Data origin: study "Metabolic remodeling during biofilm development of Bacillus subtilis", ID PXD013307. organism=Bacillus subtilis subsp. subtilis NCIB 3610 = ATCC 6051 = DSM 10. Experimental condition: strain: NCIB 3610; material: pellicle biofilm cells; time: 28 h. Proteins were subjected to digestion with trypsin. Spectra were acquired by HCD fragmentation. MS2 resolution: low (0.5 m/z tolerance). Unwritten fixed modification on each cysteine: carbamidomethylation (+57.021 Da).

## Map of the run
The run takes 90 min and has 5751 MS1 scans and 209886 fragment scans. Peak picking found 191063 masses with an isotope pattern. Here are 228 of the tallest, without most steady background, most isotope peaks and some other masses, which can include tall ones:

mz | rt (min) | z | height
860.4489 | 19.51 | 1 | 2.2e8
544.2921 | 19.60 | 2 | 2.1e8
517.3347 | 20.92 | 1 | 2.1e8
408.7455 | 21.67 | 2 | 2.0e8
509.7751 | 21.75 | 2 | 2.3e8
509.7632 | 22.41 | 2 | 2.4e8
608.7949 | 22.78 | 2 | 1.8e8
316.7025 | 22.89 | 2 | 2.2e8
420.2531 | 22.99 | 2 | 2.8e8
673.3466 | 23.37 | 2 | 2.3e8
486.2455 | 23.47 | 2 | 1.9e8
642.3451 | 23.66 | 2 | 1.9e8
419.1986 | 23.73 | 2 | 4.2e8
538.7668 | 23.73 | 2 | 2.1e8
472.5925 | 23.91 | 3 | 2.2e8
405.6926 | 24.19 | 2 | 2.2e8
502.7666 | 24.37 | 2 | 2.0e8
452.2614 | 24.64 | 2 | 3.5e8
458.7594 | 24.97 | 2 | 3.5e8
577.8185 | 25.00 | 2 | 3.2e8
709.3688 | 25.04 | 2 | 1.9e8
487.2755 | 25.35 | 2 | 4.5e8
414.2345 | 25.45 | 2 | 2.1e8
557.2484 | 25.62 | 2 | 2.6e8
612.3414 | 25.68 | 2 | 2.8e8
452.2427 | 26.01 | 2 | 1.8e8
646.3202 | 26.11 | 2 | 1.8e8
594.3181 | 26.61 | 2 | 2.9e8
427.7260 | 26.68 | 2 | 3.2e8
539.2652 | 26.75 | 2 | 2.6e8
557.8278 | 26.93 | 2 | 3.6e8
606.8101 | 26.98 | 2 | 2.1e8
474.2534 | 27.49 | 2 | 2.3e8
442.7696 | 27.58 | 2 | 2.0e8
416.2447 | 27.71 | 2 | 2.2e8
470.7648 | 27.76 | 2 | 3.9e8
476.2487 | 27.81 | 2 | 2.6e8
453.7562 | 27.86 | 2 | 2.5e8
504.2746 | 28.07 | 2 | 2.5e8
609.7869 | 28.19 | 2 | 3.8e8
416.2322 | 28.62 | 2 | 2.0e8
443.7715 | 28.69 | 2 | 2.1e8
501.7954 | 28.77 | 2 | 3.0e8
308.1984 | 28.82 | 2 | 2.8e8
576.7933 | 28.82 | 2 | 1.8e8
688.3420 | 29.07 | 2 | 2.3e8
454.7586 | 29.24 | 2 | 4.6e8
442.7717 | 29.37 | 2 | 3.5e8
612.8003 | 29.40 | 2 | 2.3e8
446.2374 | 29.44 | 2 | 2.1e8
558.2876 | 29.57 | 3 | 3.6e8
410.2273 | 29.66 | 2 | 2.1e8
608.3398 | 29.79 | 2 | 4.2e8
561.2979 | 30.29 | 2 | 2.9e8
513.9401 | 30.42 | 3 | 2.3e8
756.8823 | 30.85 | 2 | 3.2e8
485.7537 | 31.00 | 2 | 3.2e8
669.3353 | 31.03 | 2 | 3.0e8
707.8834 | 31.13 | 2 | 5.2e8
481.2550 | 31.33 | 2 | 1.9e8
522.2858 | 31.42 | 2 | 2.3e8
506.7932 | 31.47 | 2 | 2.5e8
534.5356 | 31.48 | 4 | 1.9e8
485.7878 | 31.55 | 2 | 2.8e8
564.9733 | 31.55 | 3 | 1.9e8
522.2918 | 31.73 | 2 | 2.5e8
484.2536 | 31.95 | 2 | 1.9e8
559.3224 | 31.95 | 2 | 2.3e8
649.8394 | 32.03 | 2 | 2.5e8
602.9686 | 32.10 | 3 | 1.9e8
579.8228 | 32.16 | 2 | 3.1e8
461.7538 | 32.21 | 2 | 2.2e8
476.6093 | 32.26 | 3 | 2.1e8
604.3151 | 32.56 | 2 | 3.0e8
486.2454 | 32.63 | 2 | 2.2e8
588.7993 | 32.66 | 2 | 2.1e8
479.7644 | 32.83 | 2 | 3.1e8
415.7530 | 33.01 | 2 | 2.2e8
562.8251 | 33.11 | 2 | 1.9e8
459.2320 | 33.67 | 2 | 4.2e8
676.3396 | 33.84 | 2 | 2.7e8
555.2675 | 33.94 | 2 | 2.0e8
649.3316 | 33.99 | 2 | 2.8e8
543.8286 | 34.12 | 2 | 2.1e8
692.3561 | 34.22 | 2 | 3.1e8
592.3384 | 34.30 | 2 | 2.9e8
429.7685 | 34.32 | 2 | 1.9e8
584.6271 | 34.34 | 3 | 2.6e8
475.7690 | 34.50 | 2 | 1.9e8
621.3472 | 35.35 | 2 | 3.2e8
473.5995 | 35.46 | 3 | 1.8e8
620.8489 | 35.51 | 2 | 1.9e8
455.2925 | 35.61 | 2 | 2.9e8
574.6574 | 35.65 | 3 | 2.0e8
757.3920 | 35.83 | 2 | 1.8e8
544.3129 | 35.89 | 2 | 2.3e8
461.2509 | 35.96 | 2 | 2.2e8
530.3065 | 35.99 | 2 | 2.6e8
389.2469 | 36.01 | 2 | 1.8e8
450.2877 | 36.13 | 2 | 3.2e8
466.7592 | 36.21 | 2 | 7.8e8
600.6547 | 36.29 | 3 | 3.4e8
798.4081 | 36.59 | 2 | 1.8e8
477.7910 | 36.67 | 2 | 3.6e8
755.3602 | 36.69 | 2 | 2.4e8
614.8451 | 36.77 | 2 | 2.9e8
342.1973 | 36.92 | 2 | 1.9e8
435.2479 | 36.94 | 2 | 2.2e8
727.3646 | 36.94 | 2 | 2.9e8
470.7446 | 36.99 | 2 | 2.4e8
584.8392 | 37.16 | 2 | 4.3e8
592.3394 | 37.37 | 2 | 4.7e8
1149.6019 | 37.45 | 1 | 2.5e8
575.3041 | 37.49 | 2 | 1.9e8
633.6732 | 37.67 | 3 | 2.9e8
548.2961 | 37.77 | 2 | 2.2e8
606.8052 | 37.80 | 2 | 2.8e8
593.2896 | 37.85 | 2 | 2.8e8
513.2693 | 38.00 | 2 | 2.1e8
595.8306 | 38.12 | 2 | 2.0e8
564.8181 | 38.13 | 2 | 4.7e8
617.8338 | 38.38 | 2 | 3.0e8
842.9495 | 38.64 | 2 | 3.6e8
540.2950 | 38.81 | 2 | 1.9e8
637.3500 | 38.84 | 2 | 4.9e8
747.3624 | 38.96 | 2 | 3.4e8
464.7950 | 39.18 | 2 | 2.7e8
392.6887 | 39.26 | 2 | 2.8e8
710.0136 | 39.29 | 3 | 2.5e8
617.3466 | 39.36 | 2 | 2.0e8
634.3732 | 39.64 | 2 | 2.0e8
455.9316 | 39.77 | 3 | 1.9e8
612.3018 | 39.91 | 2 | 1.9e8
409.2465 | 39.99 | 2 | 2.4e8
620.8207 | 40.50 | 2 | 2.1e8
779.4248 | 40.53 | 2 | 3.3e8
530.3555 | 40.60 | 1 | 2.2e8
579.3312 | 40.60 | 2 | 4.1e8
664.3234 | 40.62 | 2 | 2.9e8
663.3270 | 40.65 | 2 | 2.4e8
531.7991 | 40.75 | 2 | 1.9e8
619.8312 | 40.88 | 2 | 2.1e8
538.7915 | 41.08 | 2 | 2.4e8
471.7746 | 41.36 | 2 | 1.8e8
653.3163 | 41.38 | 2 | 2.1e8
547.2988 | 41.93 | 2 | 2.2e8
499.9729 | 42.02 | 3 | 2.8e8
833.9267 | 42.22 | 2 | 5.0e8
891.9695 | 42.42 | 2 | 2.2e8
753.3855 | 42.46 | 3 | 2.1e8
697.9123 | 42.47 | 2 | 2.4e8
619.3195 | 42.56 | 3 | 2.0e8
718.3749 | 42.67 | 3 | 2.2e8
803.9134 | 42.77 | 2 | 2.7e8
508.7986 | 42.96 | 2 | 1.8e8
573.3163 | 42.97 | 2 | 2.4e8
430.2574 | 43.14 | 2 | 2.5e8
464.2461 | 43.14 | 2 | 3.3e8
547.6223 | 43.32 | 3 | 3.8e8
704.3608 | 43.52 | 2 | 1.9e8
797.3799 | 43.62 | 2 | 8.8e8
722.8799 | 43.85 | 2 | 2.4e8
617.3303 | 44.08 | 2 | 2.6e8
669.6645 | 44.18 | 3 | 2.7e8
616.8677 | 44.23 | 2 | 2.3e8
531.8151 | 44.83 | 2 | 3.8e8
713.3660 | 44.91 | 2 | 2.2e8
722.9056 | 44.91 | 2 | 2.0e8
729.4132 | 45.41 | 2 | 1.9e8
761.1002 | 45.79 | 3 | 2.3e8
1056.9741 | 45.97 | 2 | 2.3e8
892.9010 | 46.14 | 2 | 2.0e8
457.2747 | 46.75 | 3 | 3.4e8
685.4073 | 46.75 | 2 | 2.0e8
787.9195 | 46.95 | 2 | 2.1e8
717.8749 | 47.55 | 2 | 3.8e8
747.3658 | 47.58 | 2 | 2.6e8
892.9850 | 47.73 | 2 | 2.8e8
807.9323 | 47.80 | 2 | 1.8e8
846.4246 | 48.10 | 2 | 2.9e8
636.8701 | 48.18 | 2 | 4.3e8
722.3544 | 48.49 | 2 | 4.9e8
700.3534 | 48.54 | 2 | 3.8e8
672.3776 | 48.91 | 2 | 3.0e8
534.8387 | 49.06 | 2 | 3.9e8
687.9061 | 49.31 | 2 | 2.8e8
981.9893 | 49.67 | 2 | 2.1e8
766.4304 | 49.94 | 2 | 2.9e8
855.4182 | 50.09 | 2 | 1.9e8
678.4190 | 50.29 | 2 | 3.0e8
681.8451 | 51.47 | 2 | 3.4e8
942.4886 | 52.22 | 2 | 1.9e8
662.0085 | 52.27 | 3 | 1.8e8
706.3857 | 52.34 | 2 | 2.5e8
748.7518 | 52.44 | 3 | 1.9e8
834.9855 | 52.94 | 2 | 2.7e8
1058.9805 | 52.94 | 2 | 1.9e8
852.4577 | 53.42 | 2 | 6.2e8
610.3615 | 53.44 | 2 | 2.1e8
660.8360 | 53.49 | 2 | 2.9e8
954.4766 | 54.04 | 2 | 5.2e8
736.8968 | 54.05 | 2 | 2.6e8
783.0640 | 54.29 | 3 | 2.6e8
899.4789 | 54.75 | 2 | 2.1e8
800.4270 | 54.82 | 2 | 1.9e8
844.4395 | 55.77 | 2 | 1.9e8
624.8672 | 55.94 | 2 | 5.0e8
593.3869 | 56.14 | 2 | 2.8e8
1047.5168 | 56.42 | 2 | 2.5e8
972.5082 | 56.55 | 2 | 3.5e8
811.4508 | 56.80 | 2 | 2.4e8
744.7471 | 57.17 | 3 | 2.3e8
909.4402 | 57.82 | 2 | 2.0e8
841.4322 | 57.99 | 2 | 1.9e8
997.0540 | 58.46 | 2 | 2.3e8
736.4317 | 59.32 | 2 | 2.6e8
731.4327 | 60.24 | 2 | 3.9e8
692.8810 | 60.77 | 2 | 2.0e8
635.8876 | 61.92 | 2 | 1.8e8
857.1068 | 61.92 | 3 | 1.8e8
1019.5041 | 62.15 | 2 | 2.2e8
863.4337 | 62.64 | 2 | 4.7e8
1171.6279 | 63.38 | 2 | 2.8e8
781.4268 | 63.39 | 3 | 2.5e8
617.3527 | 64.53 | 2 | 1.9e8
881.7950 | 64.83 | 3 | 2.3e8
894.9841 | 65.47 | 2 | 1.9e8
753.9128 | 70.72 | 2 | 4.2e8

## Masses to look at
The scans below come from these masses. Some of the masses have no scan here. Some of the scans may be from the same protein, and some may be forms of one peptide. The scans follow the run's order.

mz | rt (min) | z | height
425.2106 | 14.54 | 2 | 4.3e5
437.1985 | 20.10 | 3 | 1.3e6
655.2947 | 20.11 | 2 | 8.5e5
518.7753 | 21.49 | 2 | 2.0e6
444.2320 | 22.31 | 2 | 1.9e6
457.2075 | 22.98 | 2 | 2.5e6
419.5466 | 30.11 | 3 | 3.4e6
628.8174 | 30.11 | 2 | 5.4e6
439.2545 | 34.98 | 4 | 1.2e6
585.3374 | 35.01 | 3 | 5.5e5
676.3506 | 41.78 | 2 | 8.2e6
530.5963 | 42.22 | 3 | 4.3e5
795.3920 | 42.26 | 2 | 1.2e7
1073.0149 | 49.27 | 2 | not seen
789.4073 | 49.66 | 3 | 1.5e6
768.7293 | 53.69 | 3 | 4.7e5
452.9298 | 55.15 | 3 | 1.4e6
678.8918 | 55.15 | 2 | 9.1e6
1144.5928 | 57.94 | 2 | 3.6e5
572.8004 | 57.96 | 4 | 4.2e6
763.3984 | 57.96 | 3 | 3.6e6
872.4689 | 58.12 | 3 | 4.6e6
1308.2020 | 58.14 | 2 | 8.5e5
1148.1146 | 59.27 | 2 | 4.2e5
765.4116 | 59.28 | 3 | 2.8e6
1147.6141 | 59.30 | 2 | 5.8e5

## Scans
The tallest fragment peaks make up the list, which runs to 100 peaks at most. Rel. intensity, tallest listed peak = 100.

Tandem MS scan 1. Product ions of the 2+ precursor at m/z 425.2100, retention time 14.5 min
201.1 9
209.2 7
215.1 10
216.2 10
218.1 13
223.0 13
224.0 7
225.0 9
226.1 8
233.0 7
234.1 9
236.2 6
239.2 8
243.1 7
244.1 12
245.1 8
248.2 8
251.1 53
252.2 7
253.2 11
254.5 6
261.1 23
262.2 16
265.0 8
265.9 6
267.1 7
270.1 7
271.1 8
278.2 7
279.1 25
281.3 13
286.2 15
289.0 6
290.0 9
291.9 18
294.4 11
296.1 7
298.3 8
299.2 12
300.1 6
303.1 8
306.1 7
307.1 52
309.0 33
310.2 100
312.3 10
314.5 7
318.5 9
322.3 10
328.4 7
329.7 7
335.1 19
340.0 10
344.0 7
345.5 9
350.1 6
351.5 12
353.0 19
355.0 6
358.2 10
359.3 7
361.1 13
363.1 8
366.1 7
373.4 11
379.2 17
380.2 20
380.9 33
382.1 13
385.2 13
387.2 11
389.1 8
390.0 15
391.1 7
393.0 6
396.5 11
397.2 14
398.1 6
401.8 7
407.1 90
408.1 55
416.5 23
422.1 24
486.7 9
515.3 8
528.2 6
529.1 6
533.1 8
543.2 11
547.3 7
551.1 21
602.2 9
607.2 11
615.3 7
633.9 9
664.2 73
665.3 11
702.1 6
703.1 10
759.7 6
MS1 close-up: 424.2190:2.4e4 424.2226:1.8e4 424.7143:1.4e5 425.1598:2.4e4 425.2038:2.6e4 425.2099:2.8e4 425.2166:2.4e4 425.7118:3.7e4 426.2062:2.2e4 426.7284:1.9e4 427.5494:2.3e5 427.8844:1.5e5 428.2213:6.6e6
Plausible peptides:
1. GKIEDCK, 0.99
Fragment ions: 271.1 (a3) | 281.3 (b3-H2O) | 299.2 (b3) | 307.1 (y2) | 422.1 (y3) | 543.2 (b5) | 551.1 (y4) | 664.2 (y5) | 665.3 (y5 13C)

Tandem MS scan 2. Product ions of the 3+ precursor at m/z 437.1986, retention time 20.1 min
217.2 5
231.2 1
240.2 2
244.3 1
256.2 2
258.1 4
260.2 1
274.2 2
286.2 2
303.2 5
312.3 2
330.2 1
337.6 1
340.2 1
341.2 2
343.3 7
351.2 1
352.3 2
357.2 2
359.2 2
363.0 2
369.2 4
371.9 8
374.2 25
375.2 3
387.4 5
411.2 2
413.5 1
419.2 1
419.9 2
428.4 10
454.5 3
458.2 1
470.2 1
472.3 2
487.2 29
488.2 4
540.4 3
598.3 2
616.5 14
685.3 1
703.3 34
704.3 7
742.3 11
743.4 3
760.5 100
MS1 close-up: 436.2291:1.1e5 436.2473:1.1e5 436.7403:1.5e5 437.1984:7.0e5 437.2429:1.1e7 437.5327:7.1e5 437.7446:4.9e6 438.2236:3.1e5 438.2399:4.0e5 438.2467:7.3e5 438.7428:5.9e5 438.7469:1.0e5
Plausible peptides:
1. DDGDSFHNFKK, 0.90
Fragment ions: 258.1 (y2-NH3) | 454.5 (y7 2+) | 540.4 (y9 2+)

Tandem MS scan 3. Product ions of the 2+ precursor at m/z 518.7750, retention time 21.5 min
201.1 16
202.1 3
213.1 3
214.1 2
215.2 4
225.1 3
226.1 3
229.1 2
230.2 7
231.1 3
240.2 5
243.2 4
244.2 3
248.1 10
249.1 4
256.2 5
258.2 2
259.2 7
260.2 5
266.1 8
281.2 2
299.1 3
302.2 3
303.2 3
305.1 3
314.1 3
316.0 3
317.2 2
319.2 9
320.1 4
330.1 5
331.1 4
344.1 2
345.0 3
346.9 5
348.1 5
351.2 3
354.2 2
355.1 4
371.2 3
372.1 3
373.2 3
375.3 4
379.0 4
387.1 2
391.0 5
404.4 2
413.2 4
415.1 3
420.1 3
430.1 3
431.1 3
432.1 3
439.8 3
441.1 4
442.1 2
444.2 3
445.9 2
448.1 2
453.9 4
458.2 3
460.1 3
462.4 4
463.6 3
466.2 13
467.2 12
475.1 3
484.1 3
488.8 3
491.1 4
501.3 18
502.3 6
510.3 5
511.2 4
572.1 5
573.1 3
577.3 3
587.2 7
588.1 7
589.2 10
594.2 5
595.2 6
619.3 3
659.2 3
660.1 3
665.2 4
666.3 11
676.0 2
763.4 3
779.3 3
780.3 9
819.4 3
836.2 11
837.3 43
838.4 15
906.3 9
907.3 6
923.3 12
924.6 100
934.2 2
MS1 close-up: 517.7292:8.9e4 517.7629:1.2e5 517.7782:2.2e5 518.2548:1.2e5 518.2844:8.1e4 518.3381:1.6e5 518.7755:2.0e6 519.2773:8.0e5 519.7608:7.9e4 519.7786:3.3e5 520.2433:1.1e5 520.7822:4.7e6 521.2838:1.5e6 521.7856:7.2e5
Plausible peptides:
1. ISGNAQFATK, 0.99
Fragment ions: 201.1 (b2) | 240.2 (b3-H2O) | 248.1 (y2) | 258.2 (b3) | 319.2 (y3) | 344.1 (a4) | 354.2 (b4-H2O) | 355.1 (b4-NH3) | 466.2 (y4) | 779.3 (y7) | 836.2 (y8) | 906.3 (y9-NH3) | 907.3 (y9-NH3 13C) | 923.3 (y9)

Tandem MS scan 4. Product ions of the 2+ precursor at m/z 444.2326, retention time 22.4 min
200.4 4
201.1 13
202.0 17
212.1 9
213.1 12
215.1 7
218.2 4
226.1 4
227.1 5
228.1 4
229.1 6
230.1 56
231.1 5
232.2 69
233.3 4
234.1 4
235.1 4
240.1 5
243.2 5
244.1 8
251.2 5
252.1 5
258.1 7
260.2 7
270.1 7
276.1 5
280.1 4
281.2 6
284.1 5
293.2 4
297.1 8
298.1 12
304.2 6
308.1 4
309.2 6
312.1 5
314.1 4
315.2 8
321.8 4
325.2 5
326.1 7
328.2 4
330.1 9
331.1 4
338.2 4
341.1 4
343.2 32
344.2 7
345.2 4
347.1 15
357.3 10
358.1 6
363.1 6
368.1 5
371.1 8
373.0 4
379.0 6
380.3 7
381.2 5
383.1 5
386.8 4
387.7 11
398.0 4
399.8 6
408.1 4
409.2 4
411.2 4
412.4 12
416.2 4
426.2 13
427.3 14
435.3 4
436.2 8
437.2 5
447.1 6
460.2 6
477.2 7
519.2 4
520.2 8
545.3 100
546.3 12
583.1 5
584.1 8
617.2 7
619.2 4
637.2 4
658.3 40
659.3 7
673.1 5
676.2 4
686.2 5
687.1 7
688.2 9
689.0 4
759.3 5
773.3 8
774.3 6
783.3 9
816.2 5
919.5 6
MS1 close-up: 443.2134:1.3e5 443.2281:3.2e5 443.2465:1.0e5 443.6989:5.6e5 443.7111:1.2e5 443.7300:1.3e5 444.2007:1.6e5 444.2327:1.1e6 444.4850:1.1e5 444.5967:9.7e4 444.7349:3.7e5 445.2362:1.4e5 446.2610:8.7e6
Plausible peptides:
1. NDIVVDGR, 0.90
Fragment ions: 202.0 (a2) | 212.1 (b2-H2O) | 213.1 (b2-NH3) | 230.1 (b2) | 232.2 (y2) | 315.2 (a3) | 325.2 (b3-H2O) | 326.1 (b3-NH3) | 330.1 (y3-NH3) | 343.2 (b3) | 347.1 (y3) | 387.7 (y7 2+) | 436.2 (precursor-NH3 2+) | 545.3 (y5) | 546.3 (y5 13C) | 658.3 (y6) | 659.3 (y6 13C)

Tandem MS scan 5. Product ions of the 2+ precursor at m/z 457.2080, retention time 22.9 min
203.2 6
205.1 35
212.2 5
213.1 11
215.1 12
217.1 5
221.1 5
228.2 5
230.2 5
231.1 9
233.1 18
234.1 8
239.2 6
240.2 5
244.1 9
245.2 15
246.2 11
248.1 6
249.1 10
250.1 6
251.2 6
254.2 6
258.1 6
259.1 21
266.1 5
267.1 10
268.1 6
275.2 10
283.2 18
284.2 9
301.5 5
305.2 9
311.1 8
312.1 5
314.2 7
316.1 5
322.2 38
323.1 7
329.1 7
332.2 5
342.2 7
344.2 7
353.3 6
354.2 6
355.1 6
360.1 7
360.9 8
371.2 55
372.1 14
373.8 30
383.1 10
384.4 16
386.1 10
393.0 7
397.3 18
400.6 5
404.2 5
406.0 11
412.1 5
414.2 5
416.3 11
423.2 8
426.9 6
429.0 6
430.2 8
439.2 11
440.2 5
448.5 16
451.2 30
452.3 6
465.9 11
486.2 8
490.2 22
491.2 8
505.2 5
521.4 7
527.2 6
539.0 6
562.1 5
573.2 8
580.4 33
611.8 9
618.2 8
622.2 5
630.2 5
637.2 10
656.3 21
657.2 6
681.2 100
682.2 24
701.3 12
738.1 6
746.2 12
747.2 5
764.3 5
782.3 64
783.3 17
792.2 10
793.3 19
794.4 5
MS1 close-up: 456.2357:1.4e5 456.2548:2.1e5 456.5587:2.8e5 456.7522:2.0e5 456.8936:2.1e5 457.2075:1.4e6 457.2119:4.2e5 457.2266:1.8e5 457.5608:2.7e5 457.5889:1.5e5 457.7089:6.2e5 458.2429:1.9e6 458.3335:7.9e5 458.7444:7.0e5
Plausible peptides:
1. MTTEEFR, 0.99
Fragment ions: 205.1 (a2) | 215.1 (b2-H2O) | 233.1 (b2) | 316.1 (b3-H2O) | 322.2 (y2) | 451.2 (y3) | 452.3 (y3 13C) | 580.4 (y4) | 681.2 (y5) | 682.2 (y5 13C) | 782.3 (y6) | 783.3 (y6 13C)

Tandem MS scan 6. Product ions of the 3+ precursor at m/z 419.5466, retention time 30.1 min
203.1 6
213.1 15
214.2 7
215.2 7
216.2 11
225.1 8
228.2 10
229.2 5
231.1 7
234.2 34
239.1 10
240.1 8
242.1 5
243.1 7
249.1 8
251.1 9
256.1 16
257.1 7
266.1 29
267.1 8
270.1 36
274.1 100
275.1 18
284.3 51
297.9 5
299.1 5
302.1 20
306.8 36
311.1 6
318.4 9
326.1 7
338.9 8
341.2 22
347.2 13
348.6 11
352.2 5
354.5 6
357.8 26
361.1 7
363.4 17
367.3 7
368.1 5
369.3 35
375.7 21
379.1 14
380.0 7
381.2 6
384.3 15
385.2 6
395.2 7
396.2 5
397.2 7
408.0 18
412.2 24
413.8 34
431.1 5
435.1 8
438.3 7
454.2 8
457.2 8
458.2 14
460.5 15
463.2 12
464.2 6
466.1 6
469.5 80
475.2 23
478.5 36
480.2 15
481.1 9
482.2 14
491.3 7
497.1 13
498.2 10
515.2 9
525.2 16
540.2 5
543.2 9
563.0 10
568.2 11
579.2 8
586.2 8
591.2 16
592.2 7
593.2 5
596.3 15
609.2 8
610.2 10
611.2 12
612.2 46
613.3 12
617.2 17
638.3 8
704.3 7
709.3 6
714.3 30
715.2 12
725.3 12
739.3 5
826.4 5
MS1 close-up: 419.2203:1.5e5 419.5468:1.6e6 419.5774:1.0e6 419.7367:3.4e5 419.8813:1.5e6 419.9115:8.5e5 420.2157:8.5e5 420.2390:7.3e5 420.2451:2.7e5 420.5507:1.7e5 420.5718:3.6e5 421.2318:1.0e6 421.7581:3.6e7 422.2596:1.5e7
Plausible peptides:
1. DWETIHQISK, 0.99
Fragment ions: 234.2 (y2) | 274.1 (a2) | 302.1 (b2) | 306.8 (y5 2+) | 347.2 (y3) | 363.4 (y6 2+) | 431.1 (b3) | 475.2 (y4) | 478.5 (y8 2+) | 612.2 (y5) | 613.3 (y5 13C) | 725.3 (y6) | 826.4 (y7)

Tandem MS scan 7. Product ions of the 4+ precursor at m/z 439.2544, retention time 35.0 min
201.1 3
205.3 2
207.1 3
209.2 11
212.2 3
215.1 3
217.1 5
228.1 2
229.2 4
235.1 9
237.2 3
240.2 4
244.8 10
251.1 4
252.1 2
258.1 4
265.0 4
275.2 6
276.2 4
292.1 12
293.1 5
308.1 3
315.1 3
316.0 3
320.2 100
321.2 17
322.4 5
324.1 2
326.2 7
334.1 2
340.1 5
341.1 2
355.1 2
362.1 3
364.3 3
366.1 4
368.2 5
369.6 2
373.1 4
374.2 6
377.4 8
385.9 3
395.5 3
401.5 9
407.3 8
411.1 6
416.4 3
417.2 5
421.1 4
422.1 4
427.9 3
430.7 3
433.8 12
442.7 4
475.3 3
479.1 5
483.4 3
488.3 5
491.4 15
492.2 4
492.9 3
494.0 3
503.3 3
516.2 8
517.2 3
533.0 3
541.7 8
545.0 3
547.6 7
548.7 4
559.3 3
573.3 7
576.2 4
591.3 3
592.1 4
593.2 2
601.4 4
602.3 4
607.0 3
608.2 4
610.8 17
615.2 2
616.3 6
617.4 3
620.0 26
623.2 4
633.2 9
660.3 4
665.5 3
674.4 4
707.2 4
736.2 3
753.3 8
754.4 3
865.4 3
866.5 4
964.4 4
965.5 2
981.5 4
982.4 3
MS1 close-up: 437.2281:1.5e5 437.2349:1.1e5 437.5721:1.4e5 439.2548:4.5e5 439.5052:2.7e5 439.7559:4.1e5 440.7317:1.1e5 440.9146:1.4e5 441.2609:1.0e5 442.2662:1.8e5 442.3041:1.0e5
Plausible peptides:
1. RYPVGSIDLHLEVKK, 0.99
Fragment ions: 209.2 (b3 2+) | 275.2 (y2) | 292.1 (a2) | 320.2 (b2) | 374.2 (y3) | 417.2 (b3) | 433.8 (y7 2+) | 491.4 (y8 2+) | 503.3 (y4) | 516.2 (b4) | 517.2 (b4 13C) | 573.3 (b5) | 610.8 (y11-H2O 2+) | 616.3 (y5) | 617.4 (y5 13C) | 620.0 (y11 2+) | 753.3 (y6) | 754.4 (y6 13C) | 866.5 (y7) | 981.5 (y8) | 982.4 (y8 13C)

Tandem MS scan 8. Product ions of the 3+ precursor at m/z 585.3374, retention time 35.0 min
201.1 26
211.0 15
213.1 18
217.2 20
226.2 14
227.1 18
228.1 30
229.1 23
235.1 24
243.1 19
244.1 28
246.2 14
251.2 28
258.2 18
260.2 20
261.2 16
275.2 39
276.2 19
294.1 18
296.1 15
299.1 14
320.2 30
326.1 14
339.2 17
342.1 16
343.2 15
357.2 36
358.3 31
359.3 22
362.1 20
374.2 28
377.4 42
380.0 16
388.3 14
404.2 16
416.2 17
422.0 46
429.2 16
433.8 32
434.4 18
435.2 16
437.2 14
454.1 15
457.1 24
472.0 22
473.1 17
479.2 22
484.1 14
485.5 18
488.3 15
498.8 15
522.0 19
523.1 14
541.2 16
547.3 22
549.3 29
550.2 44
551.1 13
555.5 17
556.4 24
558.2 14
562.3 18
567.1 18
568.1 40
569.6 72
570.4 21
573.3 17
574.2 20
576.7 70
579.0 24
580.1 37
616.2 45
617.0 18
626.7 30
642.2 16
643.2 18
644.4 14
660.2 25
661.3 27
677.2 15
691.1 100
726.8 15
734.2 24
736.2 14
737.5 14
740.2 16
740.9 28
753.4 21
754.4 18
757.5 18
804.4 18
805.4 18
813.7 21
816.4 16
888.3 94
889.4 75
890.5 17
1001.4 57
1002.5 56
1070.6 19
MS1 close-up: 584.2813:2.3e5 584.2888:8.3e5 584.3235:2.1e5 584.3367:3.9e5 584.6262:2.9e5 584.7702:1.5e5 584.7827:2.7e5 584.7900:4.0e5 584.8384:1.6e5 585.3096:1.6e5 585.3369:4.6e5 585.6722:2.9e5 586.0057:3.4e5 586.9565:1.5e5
Same neutral mass as scan 7, in a different charge state and at about the same time. Recurring here: that scan's b2, b5, y2, y3, y5, y6 and y7 2+.
Plausible peptides:
1. RYPVGSIDLHLEVKK, 0.99
Fragment ions: 275.2 (y2) | 320.2 (b2) | 374.2 (y3) | 433.8 (y7 2+) | 569.6 (b10 2+) | 573.3 (b5) | 616.2 (y5) | 626.7 (b11 2+) | 660.2 (b6) | 691.1 (b12 2+) | 740.2 (b13 2+) | 753.4 (y6) | 804.4 (b14 2+) | 888.3 (b8) | 1001.4 (b9)

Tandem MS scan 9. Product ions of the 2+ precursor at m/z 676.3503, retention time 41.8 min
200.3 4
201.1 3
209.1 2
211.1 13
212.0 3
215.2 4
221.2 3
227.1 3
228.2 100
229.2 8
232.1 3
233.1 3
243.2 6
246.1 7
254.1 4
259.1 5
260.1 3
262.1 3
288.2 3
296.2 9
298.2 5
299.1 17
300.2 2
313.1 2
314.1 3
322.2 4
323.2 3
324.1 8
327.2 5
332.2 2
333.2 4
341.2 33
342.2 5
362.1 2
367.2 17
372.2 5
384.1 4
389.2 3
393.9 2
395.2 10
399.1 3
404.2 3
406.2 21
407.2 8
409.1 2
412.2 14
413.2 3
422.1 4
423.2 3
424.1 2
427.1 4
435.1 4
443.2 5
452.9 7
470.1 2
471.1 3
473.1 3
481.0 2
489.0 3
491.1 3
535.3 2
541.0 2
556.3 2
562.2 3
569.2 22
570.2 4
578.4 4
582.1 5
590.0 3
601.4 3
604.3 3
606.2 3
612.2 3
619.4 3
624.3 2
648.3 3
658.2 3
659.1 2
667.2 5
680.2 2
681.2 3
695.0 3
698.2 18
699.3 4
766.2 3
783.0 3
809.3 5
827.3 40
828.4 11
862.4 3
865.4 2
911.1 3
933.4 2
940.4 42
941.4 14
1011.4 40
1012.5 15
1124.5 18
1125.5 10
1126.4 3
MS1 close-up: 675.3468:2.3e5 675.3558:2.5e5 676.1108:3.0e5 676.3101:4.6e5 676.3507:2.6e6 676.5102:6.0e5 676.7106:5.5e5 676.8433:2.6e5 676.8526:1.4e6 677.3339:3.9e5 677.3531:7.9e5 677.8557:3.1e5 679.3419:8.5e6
Plausible peptides:
1. INLAIEEYCVK, 0.99
Fragment ions: 211.1 (b2-NH3) | 228.2 (b2 or y2-H2O) | 246.1 (y2) | 313.1 (a3) | 324.1 (b3-NH3) | 341.2 (b3) | 395.2 (b4-NH3) | 406.2 (y3) | 407.2 (y3 13C) | 412.2 (b4) | 413.2 (b4 13C) | 569.2 (y4) | 570.2 (y4 13C) | 680.2 (y5-H2O) | 698.2 (y5) | 699.3 (y5 13C) | 809.3 (y6-H2O) | 827.3 (y6) | 828.4 (y6 13C) | 940.4 (y7) | 941.4 (y7 13C) | 1011.4 (y8) | 1012.5 (y8 13C) | 1124.5 (y9) | 1125.5 (y9 13C)

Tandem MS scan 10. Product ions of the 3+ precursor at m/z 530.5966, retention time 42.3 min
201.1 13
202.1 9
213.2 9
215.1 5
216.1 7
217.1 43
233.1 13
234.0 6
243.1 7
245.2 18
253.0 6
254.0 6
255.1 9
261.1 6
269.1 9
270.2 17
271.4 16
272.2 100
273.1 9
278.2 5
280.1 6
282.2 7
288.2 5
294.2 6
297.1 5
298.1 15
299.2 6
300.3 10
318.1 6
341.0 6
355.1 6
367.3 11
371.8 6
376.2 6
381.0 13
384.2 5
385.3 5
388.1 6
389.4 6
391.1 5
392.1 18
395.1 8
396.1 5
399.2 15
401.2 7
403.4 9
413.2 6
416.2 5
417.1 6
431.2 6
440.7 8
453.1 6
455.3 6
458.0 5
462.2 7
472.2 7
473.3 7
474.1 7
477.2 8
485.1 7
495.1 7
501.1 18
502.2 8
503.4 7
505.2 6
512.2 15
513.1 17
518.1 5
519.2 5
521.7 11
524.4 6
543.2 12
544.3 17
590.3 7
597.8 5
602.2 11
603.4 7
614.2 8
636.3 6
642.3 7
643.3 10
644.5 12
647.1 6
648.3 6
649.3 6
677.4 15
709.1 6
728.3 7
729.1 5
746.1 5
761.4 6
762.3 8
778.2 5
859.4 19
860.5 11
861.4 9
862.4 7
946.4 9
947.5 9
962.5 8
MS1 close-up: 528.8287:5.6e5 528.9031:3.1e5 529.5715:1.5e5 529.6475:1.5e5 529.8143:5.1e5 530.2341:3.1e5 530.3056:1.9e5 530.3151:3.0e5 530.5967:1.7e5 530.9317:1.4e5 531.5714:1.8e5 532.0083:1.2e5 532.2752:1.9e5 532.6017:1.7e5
Plausible peptides:
1. MLFIDNQNINDPR, 0.99
Fragment ions: 217.1 (a2) | 245.2 (b2) | 255.1 (y2-NH3) | 272.2 (y2) | 392.1 (b3) | 501.1 (y4) | 502.2 (y4 13C) | 505.2 (b4) | 543.2 (y9 2+) | 602.2 (b10 2+ or b5-H2O) | 614.2 (y5) | 728.3 (y6)

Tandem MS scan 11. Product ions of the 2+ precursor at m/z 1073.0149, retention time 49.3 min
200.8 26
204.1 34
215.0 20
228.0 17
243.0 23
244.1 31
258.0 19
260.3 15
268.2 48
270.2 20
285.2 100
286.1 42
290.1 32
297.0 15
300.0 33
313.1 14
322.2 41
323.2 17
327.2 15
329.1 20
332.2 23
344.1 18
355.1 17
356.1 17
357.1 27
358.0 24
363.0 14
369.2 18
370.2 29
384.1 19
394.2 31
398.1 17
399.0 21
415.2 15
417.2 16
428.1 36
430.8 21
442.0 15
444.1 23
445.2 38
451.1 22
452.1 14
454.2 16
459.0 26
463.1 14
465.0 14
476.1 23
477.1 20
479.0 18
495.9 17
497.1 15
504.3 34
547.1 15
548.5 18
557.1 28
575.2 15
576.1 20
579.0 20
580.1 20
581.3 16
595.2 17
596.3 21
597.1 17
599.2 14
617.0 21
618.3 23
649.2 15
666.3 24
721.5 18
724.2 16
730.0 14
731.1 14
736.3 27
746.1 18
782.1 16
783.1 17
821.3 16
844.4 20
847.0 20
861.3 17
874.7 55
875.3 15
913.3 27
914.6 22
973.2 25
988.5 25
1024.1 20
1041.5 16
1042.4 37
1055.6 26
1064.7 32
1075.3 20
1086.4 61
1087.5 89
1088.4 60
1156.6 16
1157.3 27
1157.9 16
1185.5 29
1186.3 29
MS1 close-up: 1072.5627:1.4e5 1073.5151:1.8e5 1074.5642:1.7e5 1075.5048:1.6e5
Compared with scan 5, this peptide measures about 1231.61 Da heavier. The peaks in common include scan 5's y2, y3 and y4.
Plausible peptides:
1. VANISEFLDDKMTTEEFR, 0.99
Fragment ions: 268.2 (b3-NH3) | 285.2 (b3) | 322.2 (y2) | 370.2 (a4) | 398.1 (b4) | 451.1 (y3) | 579.0 (y9 2+) | 580.1 (y4) | 596.3 (b6-H2O) | 874.7 (b8 or y14 2+) | 913.3 (y7) | 1041.5 (y8) | 1156.6 (y9)

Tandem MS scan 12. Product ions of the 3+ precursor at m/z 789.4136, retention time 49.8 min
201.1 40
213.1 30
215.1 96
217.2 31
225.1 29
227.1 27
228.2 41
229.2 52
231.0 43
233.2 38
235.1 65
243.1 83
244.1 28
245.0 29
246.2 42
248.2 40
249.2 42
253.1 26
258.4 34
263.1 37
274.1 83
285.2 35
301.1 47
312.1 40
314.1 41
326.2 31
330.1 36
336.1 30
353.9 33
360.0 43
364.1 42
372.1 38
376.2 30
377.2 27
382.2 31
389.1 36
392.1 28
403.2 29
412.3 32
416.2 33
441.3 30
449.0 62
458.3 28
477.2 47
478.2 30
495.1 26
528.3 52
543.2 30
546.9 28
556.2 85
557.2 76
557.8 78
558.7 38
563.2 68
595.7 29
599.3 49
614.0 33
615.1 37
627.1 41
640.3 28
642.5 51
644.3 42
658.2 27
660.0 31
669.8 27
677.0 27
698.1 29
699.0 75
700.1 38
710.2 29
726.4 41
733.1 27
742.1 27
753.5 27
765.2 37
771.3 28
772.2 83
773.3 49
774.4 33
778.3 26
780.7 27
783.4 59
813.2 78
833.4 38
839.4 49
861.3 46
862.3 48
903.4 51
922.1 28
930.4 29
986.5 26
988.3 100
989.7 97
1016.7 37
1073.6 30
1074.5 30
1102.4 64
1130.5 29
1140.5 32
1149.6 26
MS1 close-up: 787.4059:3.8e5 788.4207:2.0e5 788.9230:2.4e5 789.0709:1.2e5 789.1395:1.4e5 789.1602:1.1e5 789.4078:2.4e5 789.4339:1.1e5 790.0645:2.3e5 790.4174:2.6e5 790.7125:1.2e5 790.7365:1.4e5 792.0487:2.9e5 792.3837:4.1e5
Plausible peptides:
1. RLSGGGAVYHDLGNLNFSFITK, 0.99
Fragment ions: 248.2 (y2) | 528.3 (b6) | 599.3 (b7) | 614.0 (b12 2+ or y16 3+) | 642.5 (b13 2+) | 753.5 (y13 2+) | 813.2 (b16 2+) | 861.3 (b9) | 930.4 (b18 2+) | 1140.5 (y10)

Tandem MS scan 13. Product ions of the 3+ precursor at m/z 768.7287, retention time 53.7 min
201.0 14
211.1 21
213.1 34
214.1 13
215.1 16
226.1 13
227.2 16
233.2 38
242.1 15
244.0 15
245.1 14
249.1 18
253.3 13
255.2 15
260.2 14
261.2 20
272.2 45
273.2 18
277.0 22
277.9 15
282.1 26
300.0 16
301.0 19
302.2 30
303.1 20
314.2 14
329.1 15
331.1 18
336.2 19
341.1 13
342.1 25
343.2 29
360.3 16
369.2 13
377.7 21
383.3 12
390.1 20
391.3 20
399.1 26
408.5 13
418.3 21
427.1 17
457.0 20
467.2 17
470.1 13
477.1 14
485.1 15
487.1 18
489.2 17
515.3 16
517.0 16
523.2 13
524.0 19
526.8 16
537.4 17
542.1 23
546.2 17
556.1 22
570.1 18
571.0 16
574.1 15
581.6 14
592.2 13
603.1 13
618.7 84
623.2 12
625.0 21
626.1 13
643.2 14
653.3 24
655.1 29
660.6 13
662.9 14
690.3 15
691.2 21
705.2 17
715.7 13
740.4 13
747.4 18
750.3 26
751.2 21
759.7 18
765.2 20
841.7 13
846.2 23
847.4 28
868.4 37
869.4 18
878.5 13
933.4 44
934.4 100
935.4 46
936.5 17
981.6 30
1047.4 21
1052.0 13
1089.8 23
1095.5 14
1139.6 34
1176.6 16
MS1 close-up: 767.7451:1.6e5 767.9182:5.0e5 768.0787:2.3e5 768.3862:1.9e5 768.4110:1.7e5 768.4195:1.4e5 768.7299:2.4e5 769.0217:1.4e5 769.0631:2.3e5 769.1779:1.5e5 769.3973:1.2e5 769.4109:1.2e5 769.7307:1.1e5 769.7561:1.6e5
Plausible peptides:
1. IFSHGTLM(+15.99)FDSAIDHVVSALK, 0.99
Fragment ions: 233.2 (a2) | 260.2 (y2) | 261.2 (b2) | 331.1 (y3) | 418.3 (y4) | 467.2 (b4-H2O) | 485.1 (b4) | 526.8 (y10 2+) | 542.1 (b5) | 643.2 (b6) | 868.4 (y8) | 869.4 (y8 13C) | 981.6 (y9) | 1139.6 (y11)

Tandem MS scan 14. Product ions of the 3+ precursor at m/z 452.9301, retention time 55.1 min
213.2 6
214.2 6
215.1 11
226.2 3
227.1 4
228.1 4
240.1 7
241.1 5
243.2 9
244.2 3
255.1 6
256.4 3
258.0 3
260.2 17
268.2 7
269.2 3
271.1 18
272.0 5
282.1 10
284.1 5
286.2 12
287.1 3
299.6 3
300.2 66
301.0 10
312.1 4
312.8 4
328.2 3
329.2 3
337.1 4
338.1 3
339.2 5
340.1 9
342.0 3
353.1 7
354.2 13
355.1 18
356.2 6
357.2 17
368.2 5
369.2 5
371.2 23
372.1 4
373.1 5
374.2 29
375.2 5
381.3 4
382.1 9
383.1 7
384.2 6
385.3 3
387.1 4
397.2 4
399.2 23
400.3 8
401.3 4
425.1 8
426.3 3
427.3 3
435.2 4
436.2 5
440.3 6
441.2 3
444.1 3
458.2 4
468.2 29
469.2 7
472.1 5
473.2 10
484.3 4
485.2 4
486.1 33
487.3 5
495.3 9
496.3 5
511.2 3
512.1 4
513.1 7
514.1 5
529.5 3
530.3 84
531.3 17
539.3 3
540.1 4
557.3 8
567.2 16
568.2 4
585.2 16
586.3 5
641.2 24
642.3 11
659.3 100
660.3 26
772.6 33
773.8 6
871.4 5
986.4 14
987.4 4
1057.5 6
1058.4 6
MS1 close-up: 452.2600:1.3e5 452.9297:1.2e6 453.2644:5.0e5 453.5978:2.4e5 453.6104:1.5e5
Plausible peptides:
1. SVIADVLEGVNLK, 0.99
Fragment ions: 243.2 (y2-NH3) | 260.2 (y2) | 282.1 (b3-H2O) | 300.2 (b3) | 353.1 (b4-H2O) | 357.2 (y3-NH3) | 371.2 (b4) | 372.1 (b4 13C) | 374.2 (y3) | 375.2 (y3 13C) | 436.2 (y8 2+) | 468.2 (b5-H2O) | 469.2 (b5-H2O 13C) | 473.2 (y4) | 486.1 (b5) | 487.3 (b5 13C) | 530.3 (y5) | 531.3 (y5 13C) | 585.2 (b6) | 586.3 (b6 13C) | 659.3 (y6) | 660.3 (y6 13C) | 772.6 (y7) | 871.4 (y8) | 986.4 (y9) | 987.4 (y9 13C) | 1057.5 (y10)

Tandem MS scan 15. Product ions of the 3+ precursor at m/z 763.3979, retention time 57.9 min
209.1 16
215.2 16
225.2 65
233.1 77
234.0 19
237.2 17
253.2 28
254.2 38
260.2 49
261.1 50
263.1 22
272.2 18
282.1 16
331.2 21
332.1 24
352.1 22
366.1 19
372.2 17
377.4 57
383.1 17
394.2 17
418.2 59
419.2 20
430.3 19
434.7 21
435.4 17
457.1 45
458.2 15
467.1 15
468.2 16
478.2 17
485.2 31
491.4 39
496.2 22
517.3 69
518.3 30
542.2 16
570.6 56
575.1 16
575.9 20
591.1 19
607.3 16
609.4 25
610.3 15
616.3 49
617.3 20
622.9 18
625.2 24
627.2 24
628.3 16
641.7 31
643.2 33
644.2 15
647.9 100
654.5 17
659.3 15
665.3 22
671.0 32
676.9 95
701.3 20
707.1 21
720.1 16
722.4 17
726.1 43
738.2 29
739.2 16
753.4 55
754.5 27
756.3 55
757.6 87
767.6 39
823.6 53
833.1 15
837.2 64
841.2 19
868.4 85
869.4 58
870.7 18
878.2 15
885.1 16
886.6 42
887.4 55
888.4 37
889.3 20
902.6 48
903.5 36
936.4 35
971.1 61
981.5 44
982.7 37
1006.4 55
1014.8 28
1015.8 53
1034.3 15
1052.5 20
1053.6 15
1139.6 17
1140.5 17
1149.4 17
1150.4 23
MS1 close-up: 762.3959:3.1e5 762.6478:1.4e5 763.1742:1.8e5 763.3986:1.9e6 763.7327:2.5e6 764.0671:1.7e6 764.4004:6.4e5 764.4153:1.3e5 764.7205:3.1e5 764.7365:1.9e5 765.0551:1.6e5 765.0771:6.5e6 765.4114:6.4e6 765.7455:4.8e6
Against scan 13, this peptide measures about 15.99 Da lighter. Shared peaks include scan 13's b5, b6, y2, y3, y4, y8, y9 and y11.
Plausible peptides:
1. IFSHGTLMFDSAIDHVVSALK, 0.99
Fragment ions: 233.1 (a2) | 260.2 (y2) | 261.1 (b2) | 331.2 (y3) | 377.4 (y7 2+) | 418.2 (y4) | 419.2 (y4 13C) | 434.7 (y8 2+) | 485.2 (b4) | 491.4 (y9 2+) | 517.3 (y5) | 518.3 (y5 13C) | 542.2 (b5) | 570.6 (y11 2+) | 616.3 (y6) | 617.3 (y6 13C) | 625.2 (b6-H2O) | 643.2 (b6) | 644.2 (b6 13C) | 647.9 (y18 3+) | 654.5 (b12 2+) | 676.9 (y19 3+ or b19 3+) | 701.3 (y13 2+) | 753.4 (y7) | 754.5 (y7 13C) | 756.3 (b7) | 757.6 (precursor-H2O 3+) | 823.6 (y15 2+) | 837.2 (b15 2+) | 868.4 (y8) | 869.4 (y8 13C) | 886.6 (b16 2+) | 887.4 (b8) | 888.4 (b8 13C) | 902.6 (y17 2+) | 936.4 (b17 2+) | 971.1 (y18 2+) | 981.5 (y9) | 1014.8 (y19 2+ or b19 2+) | 1052.5 (y10) | 1053.6 (y10 13C) | 1139.6 (y11) | 1149.4 (b10)

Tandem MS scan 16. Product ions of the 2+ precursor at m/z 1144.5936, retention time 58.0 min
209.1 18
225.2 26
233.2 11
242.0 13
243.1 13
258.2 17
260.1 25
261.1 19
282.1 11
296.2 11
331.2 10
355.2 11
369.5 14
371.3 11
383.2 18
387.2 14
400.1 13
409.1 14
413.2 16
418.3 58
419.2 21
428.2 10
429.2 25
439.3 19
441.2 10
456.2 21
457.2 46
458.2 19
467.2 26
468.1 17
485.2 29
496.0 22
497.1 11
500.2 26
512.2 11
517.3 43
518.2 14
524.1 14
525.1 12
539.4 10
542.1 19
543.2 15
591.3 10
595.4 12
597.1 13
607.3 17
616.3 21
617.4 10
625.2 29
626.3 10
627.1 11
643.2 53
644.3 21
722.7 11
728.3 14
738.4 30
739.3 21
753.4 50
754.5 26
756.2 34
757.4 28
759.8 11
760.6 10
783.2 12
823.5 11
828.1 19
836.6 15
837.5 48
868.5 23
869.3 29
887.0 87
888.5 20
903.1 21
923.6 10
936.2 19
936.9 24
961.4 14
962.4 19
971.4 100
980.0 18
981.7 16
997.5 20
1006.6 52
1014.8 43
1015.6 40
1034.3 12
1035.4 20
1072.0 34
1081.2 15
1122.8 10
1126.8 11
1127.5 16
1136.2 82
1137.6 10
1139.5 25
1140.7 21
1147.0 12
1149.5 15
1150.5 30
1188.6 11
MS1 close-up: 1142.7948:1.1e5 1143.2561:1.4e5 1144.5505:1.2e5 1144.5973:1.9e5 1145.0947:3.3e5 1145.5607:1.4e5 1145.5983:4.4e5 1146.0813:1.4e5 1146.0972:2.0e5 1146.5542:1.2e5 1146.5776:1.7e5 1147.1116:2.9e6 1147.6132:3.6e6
The same neutral mass as scan 15, at another charge and at about the same time. Recurring here: scan 15's y3, y4, y5, y6, y7, y8, y11 and y18 2+.
Plausible peptides:
1. IFSHGTLMFDSAIDHVVSALK, 0.99
Fragment ions: 233.2 (a2) | 242.0 (y2-H2O) | 260.1 (y2) | 331.2 (y3) | 418.3 (y4) | 419.2 (y4 13C) | 457.2 (a4) | 467.2 (b4-H2O) | 485.2 (b4) | 500.2 (y5-NH3) | 517.3 (y5) | 518.2 (y5 13C) | 524.1 (b5-H2O) | 542.1 (b5) | 616.3 (y6) | 617.4 (y6 13C) | 625.2 (b6-H2O) | 626.3 (b6-H2O 13C) | 643.2 (b6) | 644.3 (b6 13C) | 728.3 (a7) | 738.4 (b7-H2O) | 753.4 (y7) | 754.5 (y7 13C) | 756.2 (b7) | 868.5 (y8) | 869.3 (b8-H2O) | 971.4 (y18 2+) | 1014.8 (y19 2+ or b19 2+) | 1034.3 (b9) | 1139.5 (y11) | 1140.7 (y11 13C) | 1149.5 (b10)

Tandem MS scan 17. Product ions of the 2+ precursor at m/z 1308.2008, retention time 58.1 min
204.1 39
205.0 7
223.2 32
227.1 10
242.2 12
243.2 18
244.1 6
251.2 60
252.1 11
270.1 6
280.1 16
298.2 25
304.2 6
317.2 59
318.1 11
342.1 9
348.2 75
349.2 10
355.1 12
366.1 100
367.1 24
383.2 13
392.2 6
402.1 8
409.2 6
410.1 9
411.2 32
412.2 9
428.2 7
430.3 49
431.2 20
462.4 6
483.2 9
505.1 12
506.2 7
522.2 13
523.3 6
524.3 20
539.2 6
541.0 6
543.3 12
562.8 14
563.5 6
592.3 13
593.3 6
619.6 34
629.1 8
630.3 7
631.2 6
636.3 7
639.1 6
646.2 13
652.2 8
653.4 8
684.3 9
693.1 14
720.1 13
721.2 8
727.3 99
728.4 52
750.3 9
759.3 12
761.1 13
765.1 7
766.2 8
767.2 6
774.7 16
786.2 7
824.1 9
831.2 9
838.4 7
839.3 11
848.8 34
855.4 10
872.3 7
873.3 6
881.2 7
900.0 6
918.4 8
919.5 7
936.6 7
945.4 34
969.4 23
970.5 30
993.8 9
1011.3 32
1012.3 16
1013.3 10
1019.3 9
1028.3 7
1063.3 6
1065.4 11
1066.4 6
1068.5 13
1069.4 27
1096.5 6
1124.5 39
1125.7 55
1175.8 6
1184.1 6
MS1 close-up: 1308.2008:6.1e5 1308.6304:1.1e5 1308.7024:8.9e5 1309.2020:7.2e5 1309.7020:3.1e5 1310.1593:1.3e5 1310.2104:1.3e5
Plausible peptides:
1. HLDPEQQYLLFYVNQPSIIIGK, 0.99
Fragment ions: 204.1 (y2) | 223.2 (a2) | 251.2 (b2) | 317.2 (y3) | 348.2 (b3-H2O) | 366.1 (b3) | 367.1 (b3 13C) | 430.3 (y4) | 543.3 (y5) | 592.3 (b5) | 593.3 (b5 13C) | 720.1 (b6) | 727.3 (y7) | 728.4 (y7 13C) | 831.2 (b7-NH3) | 838.4 (y8-NH3) | 855.4 (y8) | 969.4 (y9) | 1011.3 (b8) | 1012.3 (b8 13C) | 1068.5 (y10) | 1096.5 (a9) | 1124.5 (b9) | 1125.7 (y19 2+)

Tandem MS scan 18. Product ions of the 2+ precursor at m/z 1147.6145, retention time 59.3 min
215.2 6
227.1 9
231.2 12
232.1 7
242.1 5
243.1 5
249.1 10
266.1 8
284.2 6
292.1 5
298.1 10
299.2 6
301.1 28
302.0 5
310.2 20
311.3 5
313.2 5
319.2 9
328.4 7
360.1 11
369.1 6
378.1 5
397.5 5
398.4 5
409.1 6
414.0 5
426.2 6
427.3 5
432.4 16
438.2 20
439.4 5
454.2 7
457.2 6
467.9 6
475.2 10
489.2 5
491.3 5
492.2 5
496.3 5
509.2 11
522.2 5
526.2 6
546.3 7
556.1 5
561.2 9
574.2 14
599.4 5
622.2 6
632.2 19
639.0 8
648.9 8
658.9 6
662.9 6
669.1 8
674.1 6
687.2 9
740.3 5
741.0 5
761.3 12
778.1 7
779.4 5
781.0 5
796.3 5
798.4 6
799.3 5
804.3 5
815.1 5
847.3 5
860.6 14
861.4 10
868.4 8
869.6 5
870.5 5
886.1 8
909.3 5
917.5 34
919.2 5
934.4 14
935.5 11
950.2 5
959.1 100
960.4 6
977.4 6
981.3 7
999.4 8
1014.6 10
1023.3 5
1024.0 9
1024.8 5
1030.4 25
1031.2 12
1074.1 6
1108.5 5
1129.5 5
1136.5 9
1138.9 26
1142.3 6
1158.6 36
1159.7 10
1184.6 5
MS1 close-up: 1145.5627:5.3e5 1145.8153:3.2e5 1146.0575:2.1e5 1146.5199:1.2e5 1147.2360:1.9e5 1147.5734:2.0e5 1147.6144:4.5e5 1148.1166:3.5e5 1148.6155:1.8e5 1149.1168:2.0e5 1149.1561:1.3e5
Plausible peptides:
1. FTEPVIQALHQLGVEAELSGR, 0.99
Fragment ions: 215.2 (y2-NH3) | 231.2 (b2-H2O) | 249.1 (b2) | 301.1 (y3-H2O) | 319.2 (y3) | 360.1 (b3-H2O) | 378.1 (b3) | 432.4 (y4) | 457.2 (b4-H2O) | 475.2 (b4) | 546.3 (a5) | 561.2 (y5) | 574.2 (b5) | 632.2 (y6) | 687.2 (b6) | 761.3 (y7) | 798.4 (b7-NH3) | 860.6 (y8) | 868.4 (b8-H2O) | 917.5 (y9) | 959.1 (y18 2+) | 999.4 (b9) | 1030.4 (y10) | 1031.2 (y10 13C) | 1136.5 (b10) | 1138.9 (precursor-H2O 2+) | 1158.6 (y11) | 1159.7 (y11 13C)

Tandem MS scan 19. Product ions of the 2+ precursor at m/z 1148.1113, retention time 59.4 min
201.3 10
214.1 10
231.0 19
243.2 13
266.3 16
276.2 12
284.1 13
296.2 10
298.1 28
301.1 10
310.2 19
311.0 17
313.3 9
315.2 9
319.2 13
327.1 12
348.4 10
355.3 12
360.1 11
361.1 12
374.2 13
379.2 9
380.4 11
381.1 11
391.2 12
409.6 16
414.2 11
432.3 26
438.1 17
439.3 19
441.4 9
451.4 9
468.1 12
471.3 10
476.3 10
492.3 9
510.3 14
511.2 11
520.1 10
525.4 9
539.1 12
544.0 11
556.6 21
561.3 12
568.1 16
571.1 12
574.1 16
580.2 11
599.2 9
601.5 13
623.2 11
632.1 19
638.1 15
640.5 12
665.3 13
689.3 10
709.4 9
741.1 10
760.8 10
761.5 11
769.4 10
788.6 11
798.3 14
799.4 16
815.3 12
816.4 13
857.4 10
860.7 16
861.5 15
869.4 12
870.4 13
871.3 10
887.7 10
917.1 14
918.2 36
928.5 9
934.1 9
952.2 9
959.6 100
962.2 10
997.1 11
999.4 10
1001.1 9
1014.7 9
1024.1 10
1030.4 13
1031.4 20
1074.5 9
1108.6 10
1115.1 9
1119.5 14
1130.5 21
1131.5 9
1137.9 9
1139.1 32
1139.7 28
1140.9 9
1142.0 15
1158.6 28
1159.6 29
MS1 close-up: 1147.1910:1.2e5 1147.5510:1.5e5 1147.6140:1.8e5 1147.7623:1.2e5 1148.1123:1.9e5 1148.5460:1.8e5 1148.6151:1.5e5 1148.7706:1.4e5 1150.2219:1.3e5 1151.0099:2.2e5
Compared with scan 18, this peptide measures about 0.99 Da heavier. Recurring here: that scan's y3, y4, y5, y6, y7, y10, y11 and y18 2+.
Plausible peptides:
1. FTEPVIQ(+0.98)ALHQLGVEAELSGR, 0.85
Fragment ions: 214.1 (y2-H2O) | 231.0 (b2-H2O) | 319.2 (y3) | 360.1 (b3-H2O) | 432.3 (y4) | 561.3 (y5) | 574.1 (b5) | 632.1 (y6) | 761.5 (y7) | 798.3 (b7-H2O) | 799.4 (b7-NH3) | 816.4 (b7) | 869.4 (b8-H2O) | 870.4 (b8-NH3) | 959.6 (y18 2+) | 1030.4 (y10) | 1119.5 (b10-H2O) | 1139.1 (precursor-H2O 2+) | 1158.6 (y11)

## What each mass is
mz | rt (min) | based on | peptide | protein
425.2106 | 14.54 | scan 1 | GKIEDCK | lplJ
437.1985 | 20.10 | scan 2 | DDGDSFHNFKK | lplJ
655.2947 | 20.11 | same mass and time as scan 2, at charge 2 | DDGDSFHNFKK | lplJ
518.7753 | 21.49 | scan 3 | ISGNAQFATK | lplJ
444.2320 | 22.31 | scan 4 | NDIVVDGR | lplJ
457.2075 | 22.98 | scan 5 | MTTEEFR | lplJ
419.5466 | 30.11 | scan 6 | DWETIHQISK | lplJ
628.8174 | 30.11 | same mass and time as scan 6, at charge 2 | DWETIHQISK | lplJ
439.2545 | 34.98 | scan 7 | RYPVGSIDLHLEVKK | lplJ
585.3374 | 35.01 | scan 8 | RYPVGSIDLHLEVKK | lplJ
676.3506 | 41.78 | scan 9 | INLAIEEYCVK | lplJ
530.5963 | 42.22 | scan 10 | MLFIDNQNINDPR | lplJ
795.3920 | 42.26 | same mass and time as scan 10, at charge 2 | MLFIDNQNINDPR | lplJ
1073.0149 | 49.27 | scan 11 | VANISEFLDDKMTTEEFR | lplJ
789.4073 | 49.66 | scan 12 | RLSGGGAVYHDLGNLNFSFITK | lplJ
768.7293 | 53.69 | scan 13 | IFSHGTLM(+15.99)FDSAIDHVVSALK | lplJ
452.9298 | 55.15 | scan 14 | SVIADVLEGVNLK | lplJ
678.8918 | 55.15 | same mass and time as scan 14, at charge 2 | SVIADVLEGVNLK | lplJ
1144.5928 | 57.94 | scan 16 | IFSHGTLMFDSAIDHVVSALK | lplJ
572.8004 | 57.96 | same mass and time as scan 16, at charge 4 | IFSHGTLMFDSAIDHVVSALK | lplJ
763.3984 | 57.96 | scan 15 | IFSHGTLMFDSAIDHVVSALK | lplJ
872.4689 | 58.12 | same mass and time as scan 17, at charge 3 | HLDPEQQYLLFYVNQPSIIIGK | lplJ
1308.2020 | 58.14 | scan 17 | HLDPEQQYLLFYVNQPSIIIGK | lplJ
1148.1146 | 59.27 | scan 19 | FTEPVIQ(+0.98)ALHQLGVEAELSGR | lplJ
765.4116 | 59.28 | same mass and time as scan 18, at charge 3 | FTEPVIQALHQLGVEAELSGR | lplJ
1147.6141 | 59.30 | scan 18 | FTEPVIQALHQLGVEAELSGR | lplJ

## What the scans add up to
- Scans 1, 2, 3, 4, 5, 6, 7, 8, 9, 10, 11, 12, 13, 14, 15, 16, 17, 18 and 19: 15 peptides of Lipoate-protein ligase LplJ (lplJ, O07608). These scans cover residues 1-46, 69-130, 132-141, 144-164, 182-199, 224-233, 256-277 and 303-315 of its 331 residues.